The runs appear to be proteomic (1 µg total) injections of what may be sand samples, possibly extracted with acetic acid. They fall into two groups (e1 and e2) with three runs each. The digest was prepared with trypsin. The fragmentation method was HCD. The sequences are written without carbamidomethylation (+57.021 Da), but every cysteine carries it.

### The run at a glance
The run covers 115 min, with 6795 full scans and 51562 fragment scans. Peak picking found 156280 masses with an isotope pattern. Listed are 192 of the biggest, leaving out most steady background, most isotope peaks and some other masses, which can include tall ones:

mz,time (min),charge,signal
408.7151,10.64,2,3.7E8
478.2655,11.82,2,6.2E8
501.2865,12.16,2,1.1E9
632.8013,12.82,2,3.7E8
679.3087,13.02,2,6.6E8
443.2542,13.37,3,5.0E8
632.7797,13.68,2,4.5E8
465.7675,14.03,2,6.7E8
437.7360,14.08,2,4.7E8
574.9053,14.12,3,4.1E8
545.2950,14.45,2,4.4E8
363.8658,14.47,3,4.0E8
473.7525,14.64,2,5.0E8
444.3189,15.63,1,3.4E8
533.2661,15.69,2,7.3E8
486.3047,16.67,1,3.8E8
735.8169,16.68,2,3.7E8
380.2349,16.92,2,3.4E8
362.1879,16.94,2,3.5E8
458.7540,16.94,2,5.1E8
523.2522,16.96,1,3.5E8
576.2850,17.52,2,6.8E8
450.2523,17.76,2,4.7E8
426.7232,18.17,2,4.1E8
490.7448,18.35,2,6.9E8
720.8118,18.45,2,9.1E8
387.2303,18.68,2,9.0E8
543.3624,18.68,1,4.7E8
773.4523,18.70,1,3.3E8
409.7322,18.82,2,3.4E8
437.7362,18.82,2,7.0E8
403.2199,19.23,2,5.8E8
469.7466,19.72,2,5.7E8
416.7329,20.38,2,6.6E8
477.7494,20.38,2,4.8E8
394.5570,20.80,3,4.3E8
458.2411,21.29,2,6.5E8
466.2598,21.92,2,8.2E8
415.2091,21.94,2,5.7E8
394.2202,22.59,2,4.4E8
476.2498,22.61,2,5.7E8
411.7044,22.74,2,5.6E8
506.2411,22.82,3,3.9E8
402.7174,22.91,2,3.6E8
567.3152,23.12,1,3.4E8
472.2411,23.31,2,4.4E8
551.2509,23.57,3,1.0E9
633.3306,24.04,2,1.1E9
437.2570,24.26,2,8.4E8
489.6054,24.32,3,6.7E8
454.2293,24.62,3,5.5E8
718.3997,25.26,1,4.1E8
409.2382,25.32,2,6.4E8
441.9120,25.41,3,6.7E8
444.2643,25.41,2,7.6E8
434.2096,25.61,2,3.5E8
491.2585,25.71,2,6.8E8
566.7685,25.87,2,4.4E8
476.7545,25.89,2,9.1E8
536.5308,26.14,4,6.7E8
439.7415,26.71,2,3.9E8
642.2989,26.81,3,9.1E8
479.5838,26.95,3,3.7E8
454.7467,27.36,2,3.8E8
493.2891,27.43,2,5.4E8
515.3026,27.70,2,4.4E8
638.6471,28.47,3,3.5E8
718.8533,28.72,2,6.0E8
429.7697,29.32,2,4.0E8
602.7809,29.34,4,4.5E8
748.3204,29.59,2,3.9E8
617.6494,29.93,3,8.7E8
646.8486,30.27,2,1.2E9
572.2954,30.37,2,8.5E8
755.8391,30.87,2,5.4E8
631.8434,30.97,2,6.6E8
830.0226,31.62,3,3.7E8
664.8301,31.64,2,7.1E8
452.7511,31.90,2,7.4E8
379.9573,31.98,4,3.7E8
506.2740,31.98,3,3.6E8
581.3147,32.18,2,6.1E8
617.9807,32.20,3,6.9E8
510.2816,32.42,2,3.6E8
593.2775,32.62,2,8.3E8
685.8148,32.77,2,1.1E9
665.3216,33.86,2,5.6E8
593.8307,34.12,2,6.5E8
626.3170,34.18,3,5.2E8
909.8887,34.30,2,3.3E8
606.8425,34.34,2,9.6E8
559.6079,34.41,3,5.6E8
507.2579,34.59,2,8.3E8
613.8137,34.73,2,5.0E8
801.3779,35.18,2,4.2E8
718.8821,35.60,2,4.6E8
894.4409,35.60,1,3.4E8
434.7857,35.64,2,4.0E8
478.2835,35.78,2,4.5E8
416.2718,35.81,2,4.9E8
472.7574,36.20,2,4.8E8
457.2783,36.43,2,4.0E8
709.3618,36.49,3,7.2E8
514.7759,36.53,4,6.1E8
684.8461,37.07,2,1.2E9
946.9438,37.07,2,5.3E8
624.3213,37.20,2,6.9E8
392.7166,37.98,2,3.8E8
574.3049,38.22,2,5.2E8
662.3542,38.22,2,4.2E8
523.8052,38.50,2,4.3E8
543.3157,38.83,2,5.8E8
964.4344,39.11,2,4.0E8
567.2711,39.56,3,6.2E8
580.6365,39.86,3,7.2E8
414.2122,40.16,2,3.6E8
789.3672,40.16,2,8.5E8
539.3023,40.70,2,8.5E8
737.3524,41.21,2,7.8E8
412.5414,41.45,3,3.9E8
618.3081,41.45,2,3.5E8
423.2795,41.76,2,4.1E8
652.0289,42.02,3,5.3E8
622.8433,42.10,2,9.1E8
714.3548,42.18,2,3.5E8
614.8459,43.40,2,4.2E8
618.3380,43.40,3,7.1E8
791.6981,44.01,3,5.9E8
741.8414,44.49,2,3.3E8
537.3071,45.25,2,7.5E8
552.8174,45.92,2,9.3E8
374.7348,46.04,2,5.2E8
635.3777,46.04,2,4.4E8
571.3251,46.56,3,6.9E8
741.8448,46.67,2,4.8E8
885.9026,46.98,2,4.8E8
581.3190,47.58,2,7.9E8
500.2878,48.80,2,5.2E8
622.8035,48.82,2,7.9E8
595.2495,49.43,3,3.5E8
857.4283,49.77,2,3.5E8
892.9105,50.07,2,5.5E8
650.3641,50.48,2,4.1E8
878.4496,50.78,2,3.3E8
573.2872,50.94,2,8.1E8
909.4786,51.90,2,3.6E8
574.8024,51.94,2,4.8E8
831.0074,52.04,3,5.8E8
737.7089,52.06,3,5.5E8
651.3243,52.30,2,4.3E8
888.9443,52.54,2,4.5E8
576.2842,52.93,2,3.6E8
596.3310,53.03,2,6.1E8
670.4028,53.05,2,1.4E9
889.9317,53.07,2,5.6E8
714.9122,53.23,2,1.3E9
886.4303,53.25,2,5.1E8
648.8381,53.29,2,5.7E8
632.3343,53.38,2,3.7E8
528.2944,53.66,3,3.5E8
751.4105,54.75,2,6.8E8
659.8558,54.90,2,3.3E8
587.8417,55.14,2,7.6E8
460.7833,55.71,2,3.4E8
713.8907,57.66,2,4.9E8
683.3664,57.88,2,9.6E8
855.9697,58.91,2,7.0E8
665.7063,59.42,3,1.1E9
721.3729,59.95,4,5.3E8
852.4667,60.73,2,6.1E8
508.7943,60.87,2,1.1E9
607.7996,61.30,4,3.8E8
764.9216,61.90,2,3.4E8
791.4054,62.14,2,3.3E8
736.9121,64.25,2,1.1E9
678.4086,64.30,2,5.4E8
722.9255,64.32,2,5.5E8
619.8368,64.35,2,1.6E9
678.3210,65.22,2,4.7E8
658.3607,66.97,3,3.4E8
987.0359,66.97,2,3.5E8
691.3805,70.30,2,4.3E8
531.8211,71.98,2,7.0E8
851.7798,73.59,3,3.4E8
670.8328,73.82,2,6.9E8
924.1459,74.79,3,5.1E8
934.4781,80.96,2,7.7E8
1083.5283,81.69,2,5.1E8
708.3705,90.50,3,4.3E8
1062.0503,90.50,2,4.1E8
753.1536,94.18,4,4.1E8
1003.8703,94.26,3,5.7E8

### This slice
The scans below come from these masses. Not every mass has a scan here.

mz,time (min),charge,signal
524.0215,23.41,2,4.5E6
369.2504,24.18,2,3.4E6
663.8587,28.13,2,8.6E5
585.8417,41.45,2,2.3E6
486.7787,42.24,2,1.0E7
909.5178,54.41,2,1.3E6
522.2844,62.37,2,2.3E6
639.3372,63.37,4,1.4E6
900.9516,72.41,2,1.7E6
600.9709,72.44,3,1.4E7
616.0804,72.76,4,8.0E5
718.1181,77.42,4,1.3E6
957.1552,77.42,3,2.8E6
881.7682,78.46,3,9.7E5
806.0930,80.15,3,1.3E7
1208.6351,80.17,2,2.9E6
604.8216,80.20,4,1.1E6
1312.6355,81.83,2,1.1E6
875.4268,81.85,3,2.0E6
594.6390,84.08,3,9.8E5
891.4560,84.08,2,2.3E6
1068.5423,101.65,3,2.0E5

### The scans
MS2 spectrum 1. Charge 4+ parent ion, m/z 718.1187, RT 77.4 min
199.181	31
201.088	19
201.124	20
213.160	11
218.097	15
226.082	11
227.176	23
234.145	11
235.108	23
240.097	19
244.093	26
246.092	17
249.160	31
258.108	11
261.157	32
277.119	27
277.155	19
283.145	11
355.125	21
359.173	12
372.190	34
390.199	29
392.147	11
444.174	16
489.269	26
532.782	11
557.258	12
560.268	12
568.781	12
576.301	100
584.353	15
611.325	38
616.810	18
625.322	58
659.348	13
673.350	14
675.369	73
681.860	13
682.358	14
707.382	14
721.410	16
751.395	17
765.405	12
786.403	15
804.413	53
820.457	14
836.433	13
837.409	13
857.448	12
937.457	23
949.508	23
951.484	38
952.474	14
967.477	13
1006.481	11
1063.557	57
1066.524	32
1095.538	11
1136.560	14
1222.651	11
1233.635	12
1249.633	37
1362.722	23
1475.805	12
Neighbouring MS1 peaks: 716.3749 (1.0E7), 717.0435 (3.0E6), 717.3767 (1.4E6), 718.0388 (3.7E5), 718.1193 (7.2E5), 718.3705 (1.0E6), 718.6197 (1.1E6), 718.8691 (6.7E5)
Identified fragments: a2 (199.18), int(AE) (201.09), int(EN-H2O) (226.08), b2 (227.18), int(EQ-H2O) (240.10), int(EN) (244.09), int(EQ) (258.11), y2 (261.16), int(FE) (277.12), y3-H2O (372.19), y3 (390.20), int(DFE) (392.15), int(AEQD) (444.17), y4 (489.27), y5 (576.30), b10-NH3 2+ (616.81), b10 2+ (625.32), b11-NH3 2+ (673.35), y6 (675.37), b11 2+ (681.86), b11 2+ 13C (682.36), b6 (707.38), b13-NH3 2+ (765.41), y7-H2O (786.40), y7 (804.41), b8 (949.51), y8 (951.48), b9 (1063.56), b10 (1249.63), b11 (1362.72), b12 (1475.81)
Peptide: ILNQHTLENWLLAEQDFEVSVENK 99%

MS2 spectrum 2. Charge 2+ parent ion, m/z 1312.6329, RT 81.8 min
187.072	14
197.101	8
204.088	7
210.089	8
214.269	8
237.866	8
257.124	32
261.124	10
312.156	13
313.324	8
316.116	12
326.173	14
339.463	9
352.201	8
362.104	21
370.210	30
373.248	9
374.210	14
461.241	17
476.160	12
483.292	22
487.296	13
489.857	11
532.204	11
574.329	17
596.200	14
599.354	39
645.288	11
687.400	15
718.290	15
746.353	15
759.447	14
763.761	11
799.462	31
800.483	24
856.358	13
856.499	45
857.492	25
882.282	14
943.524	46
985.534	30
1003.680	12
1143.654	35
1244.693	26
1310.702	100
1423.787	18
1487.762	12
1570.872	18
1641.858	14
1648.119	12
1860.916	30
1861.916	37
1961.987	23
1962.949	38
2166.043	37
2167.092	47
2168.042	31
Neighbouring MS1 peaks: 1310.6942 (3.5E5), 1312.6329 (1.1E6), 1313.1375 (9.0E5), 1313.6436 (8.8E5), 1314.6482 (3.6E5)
Identified fragments: b2 (187.07), y2 (257.12), b3 (316.12), y3-H2O (352.20), y3 (370.21), int(PYL) (374.21), int(ISPY) (461.24), y4 (483.29), int(PYLI) (487.30), b5-H2O (532.20), b6-H2O (645.29), y6 (759.45), y7 (856.50), y8 (943.52), y10 (1143.65), y11 (1244.69), y17 (1860.92), y17 13C (1861.92), y18 (1961.99)
Peptide: EGEFSLTGSDDEITSISPYLIITH 99%

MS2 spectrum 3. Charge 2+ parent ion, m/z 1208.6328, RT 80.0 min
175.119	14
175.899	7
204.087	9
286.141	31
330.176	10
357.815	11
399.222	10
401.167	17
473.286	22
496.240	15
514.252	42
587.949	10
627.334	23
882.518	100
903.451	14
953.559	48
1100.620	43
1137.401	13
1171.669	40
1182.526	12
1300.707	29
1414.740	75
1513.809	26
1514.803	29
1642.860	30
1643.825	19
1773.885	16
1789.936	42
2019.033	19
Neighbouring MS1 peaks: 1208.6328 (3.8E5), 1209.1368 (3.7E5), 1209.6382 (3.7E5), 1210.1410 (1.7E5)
Identified fragments: y1 (175.12), b3 (286.14), b4 (399.22), int(GDID) (401.17), y4 (473.29), b5-H2O (496.24), b5 (514.25), b6 (627.33), y8 (882.52), b8 (903.45), y9 (953.56), y10 (1100.62), y11 (1171.67), y12 (1300.71), y13 (1414.74), y14 (1513.81), y14 13C (1514.80), y15 (1642.86), y16 (1789.94)
Peptide: IGDIDIFEVNEAFAPQALAVQR 99%

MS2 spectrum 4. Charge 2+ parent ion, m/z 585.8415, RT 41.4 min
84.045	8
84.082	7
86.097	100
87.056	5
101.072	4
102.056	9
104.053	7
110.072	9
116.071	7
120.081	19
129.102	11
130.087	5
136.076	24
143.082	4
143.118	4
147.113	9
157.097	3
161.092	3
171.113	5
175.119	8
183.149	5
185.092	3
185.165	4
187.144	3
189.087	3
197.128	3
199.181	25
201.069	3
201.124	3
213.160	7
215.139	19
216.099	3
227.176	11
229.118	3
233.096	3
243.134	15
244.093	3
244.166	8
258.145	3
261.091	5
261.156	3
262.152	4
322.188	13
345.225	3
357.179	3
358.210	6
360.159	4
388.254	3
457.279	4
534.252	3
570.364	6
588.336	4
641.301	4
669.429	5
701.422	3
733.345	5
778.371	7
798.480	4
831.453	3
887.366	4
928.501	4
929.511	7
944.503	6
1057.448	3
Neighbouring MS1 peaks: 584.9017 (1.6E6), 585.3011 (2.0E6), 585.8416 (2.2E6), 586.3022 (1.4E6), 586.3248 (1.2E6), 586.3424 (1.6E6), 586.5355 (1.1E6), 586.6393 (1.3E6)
Identified fragments: imm(E-H2O) (84.05), imm(K-NH3) (84.08), imm(L/I) (86.10), imm(N) (87.06), imm(Q) (101.07), imm(E) (102.06), y1-H2O (129.10), y1-NH3 (130.09), y1 (147.11), a2 (199.18), b2 (227.18), y2-NH3 (258.15), int(LNE) (357.18), y3 (388.25), y5 (588.34), y6 (701.42), y8 (944.50)
Peptide: ILNELAEIQK 99%

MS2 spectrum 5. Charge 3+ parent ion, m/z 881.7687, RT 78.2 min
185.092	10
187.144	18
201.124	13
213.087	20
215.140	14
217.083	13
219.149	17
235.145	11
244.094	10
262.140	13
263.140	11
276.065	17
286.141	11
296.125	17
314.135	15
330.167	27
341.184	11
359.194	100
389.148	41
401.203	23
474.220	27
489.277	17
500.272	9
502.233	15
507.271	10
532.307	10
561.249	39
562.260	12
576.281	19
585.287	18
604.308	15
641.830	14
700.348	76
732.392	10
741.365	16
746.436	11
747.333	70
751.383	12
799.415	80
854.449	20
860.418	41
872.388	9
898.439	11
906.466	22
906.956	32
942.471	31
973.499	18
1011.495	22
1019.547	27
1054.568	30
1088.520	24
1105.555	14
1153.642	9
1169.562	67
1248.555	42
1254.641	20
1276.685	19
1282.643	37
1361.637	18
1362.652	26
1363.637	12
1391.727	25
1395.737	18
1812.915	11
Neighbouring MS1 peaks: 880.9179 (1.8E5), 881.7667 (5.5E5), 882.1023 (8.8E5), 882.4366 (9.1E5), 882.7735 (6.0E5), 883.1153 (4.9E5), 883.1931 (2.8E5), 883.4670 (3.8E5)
Identified fragments: int(PD-CO) (185.09), int(PD) (213.09), int(TD) (217.08), y2 (262.14), int(CD) (276.07), int(PTD-H2O) (296.13), int(PTD) (314.14), y3-H2O (341.18), y3 (359.19), int(LCD) (389.15), y4 (474.22), int(LLCD) (502.23), y5 (561.25), b11-H2O 2+ (576.28), b11 2+ (585.29), b12 2+ (641.83), b6 (700.35), y6 (747.33), b7 (799.42), y7 (860.42), y8 (973.50), b9 (1011.50), y9 (1088.52), b11 (1169.56), y10 (1248.56), b12 (1282.64), y11 (1361.64), y11 13C (1362.65), b13 (1395.74)
Peptide: VMRPTDVPDTGLLCDLLWSDPDK 99%

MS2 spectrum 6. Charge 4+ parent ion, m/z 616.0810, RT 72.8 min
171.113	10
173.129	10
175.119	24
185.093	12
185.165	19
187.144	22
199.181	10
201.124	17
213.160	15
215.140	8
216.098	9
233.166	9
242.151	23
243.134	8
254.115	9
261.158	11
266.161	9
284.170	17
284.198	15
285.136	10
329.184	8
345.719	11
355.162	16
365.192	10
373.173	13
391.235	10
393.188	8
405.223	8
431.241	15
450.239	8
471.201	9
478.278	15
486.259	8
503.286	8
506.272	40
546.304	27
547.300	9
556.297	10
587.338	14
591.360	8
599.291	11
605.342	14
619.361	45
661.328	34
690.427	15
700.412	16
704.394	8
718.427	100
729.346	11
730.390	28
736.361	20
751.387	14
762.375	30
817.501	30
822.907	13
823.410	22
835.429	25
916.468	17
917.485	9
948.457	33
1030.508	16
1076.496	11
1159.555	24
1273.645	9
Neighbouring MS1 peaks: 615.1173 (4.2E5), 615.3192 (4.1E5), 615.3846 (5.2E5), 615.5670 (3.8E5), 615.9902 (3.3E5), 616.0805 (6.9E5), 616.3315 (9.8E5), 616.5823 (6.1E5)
Identified fragments: y2-H2O (266.16), y2 (284.17), a4 (365.19), int(PSST) (373.17), b4 (393.19), int(GPHL) (405.22), y3 (431.24), int(GEFH) (471.20), a5 (478.28), int(PSSTI) (486.26), b5 (506.27), a6 (591.36), y5-H2O (599.29), b6 (619.36), a7 (690.43), b7-H2O (700.41), b7 (718.43), y6 (730.39), b8 (817.50), y14 2+ (822.91), y14 2+ 13C (823.41), y7 (916.47), y8 (1030.51), y9 (1159.56)
Peptide: TGPHLIVVPSSTIENWIGEFHK 99%

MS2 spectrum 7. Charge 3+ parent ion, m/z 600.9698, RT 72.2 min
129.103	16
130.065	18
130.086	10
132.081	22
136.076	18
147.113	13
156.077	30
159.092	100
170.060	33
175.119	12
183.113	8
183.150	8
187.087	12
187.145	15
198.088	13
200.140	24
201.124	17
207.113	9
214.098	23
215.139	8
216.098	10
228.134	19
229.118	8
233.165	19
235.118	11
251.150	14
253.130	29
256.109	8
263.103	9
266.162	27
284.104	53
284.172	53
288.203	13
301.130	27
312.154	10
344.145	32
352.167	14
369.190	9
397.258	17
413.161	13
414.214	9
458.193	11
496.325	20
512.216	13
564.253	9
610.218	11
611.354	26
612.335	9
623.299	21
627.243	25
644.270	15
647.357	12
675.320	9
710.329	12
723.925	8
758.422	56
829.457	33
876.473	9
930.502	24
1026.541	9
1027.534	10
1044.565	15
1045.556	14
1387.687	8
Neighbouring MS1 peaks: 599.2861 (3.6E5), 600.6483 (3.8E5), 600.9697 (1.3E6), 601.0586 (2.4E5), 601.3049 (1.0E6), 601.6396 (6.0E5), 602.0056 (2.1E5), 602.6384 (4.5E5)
Identified fragments: y1-H2O (129.10), y1-NH3 (130.09), y1 (147.11), imm(W) (159.09), int(NT-H2O) (198.09), int(NI-CO) (200.14), int(ID-CO) (201.12), int(NT) (216.10), int(NI) (228.13), int(ID) (229.12), int(LH) (251.15), int(FD) (263.10), y2-H2O (266.16), b2-NH3 (284.10), y2 (284.17), b2 (301.13), int(IDD) (344.15), y3 (397.26), b3 (414.21), y4 (496.33), b4-NH3 (512.22), y5 (611.35), b5-NH3 (627.24), b5 (644.27), y6 (758.42), y7 (829.46), y8 (930.50), y9-H2O (1026.54), y9-NH3 (1027.53), y12 (1387.69)
Peptide: WNIDDINTAFDVLHK 99%

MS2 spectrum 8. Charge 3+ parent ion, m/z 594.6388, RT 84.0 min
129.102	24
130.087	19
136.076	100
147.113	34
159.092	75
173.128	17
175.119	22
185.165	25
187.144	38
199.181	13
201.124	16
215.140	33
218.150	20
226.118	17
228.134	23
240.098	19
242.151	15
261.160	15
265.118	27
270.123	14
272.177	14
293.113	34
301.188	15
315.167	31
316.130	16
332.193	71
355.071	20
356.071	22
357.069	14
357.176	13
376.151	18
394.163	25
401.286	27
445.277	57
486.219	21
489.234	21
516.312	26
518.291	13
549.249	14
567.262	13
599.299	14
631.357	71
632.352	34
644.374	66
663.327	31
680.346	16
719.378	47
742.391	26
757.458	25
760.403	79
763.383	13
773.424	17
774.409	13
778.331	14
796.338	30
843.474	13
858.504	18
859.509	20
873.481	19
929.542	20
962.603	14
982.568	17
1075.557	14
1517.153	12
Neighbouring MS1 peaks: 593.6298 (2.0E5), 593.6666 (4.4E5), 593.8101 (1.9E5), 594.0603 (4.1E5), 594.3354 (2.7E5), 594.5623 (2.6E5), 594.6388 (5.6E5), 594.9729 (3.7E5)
Identified fragments: y1-H2O (129.10), y1-NH3 (130.09), imm(Y) (136.08), y1 (147.11), imm(W) (159.09), int(TL-CO) (187.14), y2-NH3 (201.12), int(TL) (215.14), y2 (218.15), int(IN) (228.13), a2 (265.12), b2 (293.11), y3-NH3 (315.17), int(EW) (316.13), y3 (332.19), b3-H2O (376.15), b3 (394.16), y4 (445.28), b4-H2O (489.23), y5 (631.36), y6-H2O (742.39), y6 (760.40), b7-H2O (778.33), b7 (796.34), y7 (873.48)
Peptide: YETLSSDLLEWINAK 99%
Apparently also in the isolation window: QQYFLVAATLQDIIR (3+), giving y1 (175.12), y3 (401.29), y4 (516.31), y5 (644.37), y6 (757.46), y7 (858.50), y8 (929.54)

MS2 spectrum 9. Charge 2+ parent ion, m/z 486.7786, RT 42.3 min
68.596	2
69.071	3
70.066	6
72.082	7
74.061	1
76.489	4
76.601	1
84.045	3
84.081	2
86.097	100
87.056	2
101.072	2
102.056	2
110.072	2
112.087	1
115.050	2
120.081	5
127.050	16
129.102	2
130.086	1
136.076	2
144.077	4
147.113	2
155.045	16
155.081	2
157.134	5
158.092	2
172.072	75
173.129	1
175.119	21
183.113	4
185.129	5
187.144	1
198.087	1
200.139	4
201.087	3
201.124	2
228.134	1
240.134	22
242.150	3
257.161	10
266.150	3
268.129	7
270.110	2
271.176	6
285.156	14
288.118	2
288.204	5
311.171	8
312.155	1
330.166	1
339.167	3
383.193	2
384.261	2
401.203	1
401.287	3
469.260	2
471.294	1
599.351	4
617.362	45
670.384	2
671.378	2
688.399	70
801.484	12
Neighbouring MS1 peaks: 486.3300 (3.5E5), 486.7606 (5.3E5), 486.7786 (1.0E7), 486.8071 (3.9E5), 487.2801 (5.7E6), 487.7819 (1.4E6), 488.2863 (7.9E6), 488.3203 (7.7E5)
Identified fragments: imm(E-H2O) (84.05), imm(L/I) (86.10), imm(N) (87.06), imm(E) (102.06), imm(R-NH3) (112.09), a2 (144.08), b2-NH3 (155.05), int(IA-CO) (157.13), y1-NH3 (158.09), b2 (172.07), int(SL-CO) (173.13), y1 (175.12), int(SL-H2O) (183.11), int(IA) (185.13), int(NI-CO) (200.14), int(AE) (201.09), int(SL) (201.12), int(NI) (228.13), a3 (257.16), b3-NH3 (268.13), int(AES-H2O) (270.11), y2-NH3 (271.18), b3 (285.16), int(AES) (288.12), y2 (288.20), int(ESL-H2O) (312.16), int(ESL) (330.17), b4-NH3 (339.17), y3-NH3 (384.26), int(IAES) (401.20), y3 (401.29), y4-NH3 (471.29), y5-H2O (599.35), y5 (617.36), y6-H2O (670.38), y6-NH3 (671.38), y6 (688.40), y7 (801.48)
Peptide: GNIAESLLR 99%

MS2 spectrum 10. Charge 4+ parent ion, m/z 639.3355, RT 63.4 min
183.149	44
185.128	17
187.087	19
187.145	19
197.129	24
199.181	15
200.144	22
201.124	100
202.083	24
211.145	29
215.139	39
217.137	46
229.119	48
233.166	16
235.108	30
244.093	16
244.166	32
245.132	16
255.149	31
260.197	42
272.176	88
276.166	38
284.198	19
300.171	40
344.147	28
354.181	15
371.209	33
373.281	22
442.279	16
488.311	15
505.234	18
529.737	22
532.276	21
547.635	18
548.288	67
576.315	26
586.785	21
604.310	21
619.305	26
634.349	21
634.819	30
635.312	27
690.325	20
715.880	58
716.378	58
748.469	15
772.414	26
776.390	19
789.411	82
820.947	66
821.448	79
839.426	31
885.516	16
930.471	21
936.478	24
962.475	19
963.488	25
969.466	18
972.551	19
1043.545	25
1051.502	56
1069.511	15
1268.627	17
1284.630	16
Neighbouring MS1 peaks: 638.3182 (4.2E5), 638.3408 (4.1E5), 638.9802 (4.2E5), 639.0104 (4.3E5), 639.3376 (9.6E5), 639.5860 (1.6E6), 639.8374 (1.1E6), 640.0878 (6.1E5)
Identified fragments: y3 2+ (187.15), y2 (260.20), a2 (272.18), int(IAV) (284.20), b2 (300.17), b3 (371.21), y3 (373.28), y4 (488.31), int(PLYAS) (532.28), y14 3+ (547.64), y11 2+ (634.35), prec-H2O 4+ (634.82), y12 2+ (715.88), y12 2+ 13C (716.38), y6 (748.47), y13 2+ (772.41), y14 2+ (820.95), y14 2+ 13C (821.45), y7 (885.52), y8 (972.55)
Peptide: WIAVNSNEPLYASHSHFIDLLK 99%

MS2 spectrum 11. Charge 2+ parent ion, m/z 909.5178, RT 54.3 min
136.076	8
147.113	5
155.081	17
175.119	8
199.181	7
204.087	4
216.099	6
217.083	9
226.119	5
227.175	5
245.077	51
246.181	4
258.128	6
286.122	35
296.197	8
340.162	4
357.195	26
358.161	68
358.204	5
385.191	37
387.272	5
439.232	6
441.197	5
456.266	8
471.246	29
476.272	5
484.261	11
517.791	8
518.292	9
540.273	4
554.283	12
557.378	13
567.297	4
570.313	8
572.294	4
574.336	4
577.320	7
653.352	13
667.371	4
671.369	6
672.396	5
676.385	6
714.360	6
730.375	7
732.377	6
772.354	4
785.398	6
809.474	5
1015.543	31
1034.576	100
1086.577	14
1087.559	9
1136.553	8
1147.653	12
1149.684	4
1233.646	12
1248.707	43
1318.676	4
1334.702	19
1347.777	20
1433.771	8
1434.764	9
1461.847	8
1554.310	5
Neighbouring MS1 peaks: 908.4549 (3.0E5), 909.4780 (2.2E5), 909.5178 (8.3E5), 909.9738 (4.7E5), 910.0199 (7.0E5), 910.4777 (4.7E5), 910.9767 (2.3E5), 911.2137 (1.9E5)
Identified fragments: y1 (175.12), int(LL-CO) (199.18), a2 (217.08), int(PQ) (226.12), int(LL) (227.18), b2 (245.08), b3 (358.16), y3 (387.27), b4 (471.25), y9 2+ (517.79), y9 2+ 13C (518.29), y5 (557.38), b5 (570.31), y10 2+ (574.34), b6-H2O (653.35), y9 (1034.58), y10 (1147.65), y11 (1248.71), y12 (1347.78)
Peptide: DELLVTLPQHDAVIVR 90%

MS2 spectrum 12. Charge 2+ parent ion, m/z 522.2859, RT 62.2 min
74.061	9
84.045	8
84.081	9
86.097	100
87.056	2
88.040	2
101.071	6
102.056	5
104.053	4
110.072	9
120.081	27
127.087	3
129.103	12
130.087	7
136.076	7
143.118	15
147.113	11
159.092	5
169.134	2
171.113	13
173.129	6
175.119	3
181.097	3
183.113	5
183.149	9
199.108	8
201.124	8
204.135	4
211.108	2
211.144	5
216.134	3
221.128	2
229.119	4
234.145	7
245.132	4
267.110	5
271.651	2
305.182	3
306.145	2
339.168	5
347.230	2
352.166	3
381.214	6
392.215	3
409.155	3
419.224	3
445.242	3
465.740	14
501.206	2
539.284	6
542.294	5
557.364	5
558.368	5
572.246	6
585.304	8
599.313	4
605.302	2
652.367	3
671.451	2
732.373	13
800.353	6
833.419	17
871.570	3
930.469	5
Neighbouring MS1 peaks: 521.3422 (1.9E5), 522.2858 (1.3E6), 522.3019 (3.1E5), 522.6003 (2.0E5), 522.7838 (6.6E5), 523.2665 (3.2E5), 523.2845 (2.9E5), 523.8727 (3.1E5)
Identified fragments: imm(T) (74.06), imm(K-NH3) (84.08), imm(L/I) (86.10), imm(F) (120.08), y1-H2O (129.10), y1-NH3 (130.09), y1 (147.11), int(PT-CO) (171.11), int(PT-H2O) (181.10), a2 (183.15), int(PT) (199.11), b2 (211.14), y2-H2O (216.13), y2 (234.15), int(TFG) (306.15), int(FGF) (352.17), y3 (381.21), y8 2+ (465.74), y5 (585.30), y6 (732.37), y7 (833.42), y8 (930.47)
Peptide: LPTFGFFSK 99%

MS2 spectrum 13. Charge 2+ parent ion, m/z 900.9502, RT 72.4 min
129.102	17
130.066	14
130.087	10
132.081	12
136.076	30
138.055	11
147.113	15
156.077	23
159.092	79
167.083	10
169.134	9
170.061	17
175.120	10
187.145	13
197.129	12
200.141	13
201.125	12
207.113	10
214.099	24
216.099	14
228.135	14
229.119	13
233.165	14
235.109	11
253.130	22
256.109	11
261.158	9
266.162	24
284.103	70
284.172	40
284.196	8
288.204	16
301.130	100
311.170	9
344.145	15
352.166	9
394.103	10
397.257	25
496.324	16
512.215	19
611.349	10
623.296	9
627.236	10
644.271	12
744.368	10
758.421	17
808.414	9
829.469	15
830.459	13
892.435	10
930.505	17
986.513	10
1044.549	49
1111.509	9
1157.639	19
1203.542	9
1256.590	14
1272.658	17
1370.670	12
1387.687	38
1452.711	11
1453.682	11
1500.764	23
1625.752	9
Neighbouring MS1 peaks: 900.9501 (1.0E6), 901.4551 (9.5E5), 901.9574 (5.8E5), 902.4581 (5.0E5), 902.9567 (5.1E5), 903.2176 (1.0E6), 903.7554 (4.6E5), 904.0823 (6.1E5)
Same neutral mass as scan 7, in a different charge state and at about the same time. The peaks in common include scan 7's y1, y2, y3, y4, y5, y6, y8 and y12.
Identified fragments: y1-H2O (129.10), y1-NH3 (130.09), y1 (147.11), imm(W) (159.09), int(NI-CO) (200.14), int(ID-CO) (201.13), int(NT) (216.10), int(NI) (228.14), int(ID) (229.12), y2-H2O (266.16), b2-NH3 (284.10), y2 (284.17), b2 (301.13), int(IDD) (344.15), y3 (397.26), y4 (496.32), b4-NH3 (512.22), y5 (611.35), b5-NH3 (627.24), b5 (644.27), y6 (758.42), prec-NH3 2+ (892.44), y8 (930.51), y9 (1044.55), y10 (1157.64), y11 (1272.66), y12-NH3 (1370.67), y12 (1387.69), y13 (1500.76)
Peptide: WNIDDINTAFDVLHK 99%

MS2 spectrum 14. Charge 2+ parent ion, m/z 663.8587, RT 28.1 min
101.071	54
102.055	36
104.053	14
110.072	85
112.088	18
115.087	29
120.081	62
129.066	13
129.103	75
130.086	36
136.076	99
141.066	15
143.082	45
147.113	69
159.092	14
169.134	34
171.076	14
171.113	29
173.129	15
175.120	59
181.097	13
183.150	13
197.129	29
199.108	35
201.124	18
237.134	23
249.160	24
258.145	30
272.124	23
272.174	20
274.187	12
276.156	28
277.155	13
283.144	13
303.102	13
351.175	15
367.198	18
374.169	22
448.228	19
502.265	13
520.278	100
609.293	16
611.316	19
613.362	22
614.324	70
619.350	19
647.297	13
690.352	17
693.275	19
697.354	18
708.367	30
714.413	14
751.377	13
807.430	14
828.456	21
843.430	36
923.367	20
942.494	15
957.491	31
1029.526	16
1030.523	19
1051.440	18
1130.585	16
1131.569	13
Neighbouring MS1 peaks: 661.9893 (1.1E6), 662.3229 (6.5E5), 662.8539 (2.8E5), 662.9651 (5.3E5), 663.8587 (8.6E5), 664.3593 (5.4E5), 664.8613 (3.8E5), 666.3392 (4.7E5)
Identified fragments: imm(E) (102.06), imm(H) (110.07), imm(F) (120.08), y1-H2O (129.10), y1-NH3 (130.09), y1 (147.11), a2 (169.13), int(PT-CO) (171.11), int(PT-H2O) (181.10), b2 (197.13), int(PT) (199.11), int(HV) (237.13), y2-H2O (258.15), y2 (276.16), b4-H2O (367.20), int(PFE) (374.17), y4-H2O (502.27), y4 (520.28), y11 2+ (614.32), y5 (619.35), b7-H2O (690.35), b7 (708.37), b8 (807.43), y7 (843.43), y8 (942.49), y9 (1029.53), y9 13C (1030.52), y10 (1130.59)
Peptide: VPTSVSHVPFEK 99%

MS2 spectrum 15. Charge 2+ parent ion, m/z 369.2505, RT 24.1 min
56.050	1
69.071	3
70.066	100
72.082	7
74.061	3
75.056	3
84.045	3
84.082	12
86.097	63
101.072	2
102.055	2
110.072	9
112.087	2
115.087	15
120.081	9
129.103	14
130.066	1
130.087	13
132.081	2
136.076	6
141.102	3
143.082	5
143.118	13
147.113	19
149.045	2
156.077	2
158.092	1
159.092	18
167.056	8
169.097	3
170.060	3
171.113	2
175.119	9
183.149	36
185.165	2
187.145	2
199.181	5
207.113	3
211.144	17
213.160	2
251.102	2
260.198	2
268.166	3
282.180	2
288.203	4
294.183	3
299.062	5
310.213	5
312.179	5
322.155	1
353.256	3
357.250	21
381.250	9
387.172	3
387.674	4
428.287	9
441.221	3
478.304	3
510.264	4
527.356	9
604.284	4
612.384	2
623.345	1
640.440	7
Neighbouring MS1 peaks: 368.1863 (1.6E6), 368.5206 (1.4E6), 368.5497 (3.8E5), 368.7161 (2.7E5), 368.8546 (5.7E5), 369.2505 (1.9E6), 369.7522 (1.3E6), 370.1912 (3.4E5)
Identified fragments: imm(P) (70.07), imm(V) (72.08), imm(K-NH3) (84.08), imm(L/I) (86.10), y1-H2O (129.10), y1-NH3 (130.09), int(AP-CO) (141.10), int(VA-CO) (143.12), y1 (147.11), int(AP) (169.10), int(VA) (171.11), a2 (183.15), int(LV-CO) (185.17), b2 (211.14), int(LV) (213.16), y2 (260.20), int(VAP) (268.17), int(API) (282.18), b3 (310.21), a4 (353.26), y3 (357.25), b4 (381.25), y4 (428.29), b5 (478.30), y5 (527.36), y6 (640.44)
Peptide: PLVAPIK 90%

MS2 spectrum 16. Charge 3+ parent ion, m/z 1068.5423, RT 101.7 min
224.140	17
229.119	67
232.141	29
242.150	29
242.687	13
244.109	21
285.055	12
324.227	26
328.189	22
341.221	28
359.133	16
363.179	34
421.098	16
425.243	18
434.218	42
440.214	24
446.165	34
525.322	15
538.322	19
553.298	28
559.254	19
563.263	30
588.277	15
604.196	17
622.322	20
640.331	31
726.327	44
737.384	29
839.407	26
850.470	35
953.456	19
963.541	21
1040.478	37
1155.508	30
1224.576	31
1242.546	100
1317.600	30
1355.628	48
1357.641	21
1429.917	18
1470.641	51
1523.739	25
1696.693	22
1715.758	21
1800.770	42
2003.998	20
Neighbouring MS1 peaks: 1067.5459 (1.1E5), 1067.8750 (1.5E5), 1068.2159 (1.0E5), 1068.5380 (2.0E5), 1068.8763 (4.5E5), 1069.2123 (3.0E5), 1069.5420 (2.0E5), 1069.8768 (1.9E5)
Identified fragments: b2 (229.12), y2 (232.14), int(GW) (244.11), int(PIL) (324.23), b3 (328.19), int(GWD) (359.13), y3 (363.18), b4 (425.24), y4 (434.22), int(PNDL) (440.21), int(SGWD) (446.17), b5 (538.32), int(PNDLI) (553.30), y5 (563.26), y6 (726.33), y7 (839.41), y8 (953.46), y9 (1040.48), y10 (1155.51), y22-H2O 2+ (1224.58), y11 (1242.55), y12 (1355.63), y13 (1470.64), y16 (1800.77)
Peptide: DIVPILSPNDLIISGWDISDSNLYEAMGR 99%

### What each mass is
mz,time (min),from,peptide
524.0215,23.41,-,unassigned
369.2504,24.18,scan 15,PLVAPIK
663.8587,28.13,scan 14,VPTSVSHVPFEK
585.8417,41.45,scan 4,ILNELAEIQK
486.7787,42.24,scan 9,GNIAESLLR
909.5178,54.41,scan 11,DELLVTLPQHDAVIVR
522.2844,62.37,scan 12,LPTFGFFSK
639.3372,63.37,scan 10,WIAVNSNEPLYASHSHFIDLLK
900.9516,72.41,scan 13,WNIDDINTAFDVLHK
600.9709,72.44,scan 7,WNIDDINTAFDVLHK
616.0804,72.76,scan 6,TGPHLIVVPSSTIENWIGEFHK
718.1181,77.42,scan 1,ILNQHTLENWLLAEQDFEVSVENK
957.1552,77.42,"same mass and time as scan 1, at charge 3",ILNQHTLENWLLAEQDFEVSVENK
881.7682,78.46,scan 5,VMRPTDVPDTGLLCDLLWSDPDK
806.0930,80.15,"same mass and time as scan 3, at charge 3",IGDIDIFEVNEAFAPQALAVQR
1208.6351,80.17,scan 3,IGDIDIFEVNEAFAPQALAVQR
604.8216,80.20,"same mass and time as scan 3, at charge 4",IGDIDIFEVNEAFAPQALAVQR
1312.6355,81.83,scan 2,EGEFSLTGSDDEITSISPYLIITH
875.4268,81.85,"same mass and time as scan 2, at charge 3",EGEFSLTGSDDEITSISPYLIITH
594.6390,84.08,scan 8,YETLSSDLLEWINAK
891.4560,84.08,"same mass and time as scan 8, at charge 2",YETLSSDLLEWINAK
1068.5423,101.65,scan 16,DIVPILSPNDLIISGWDISDSNLYEAMGR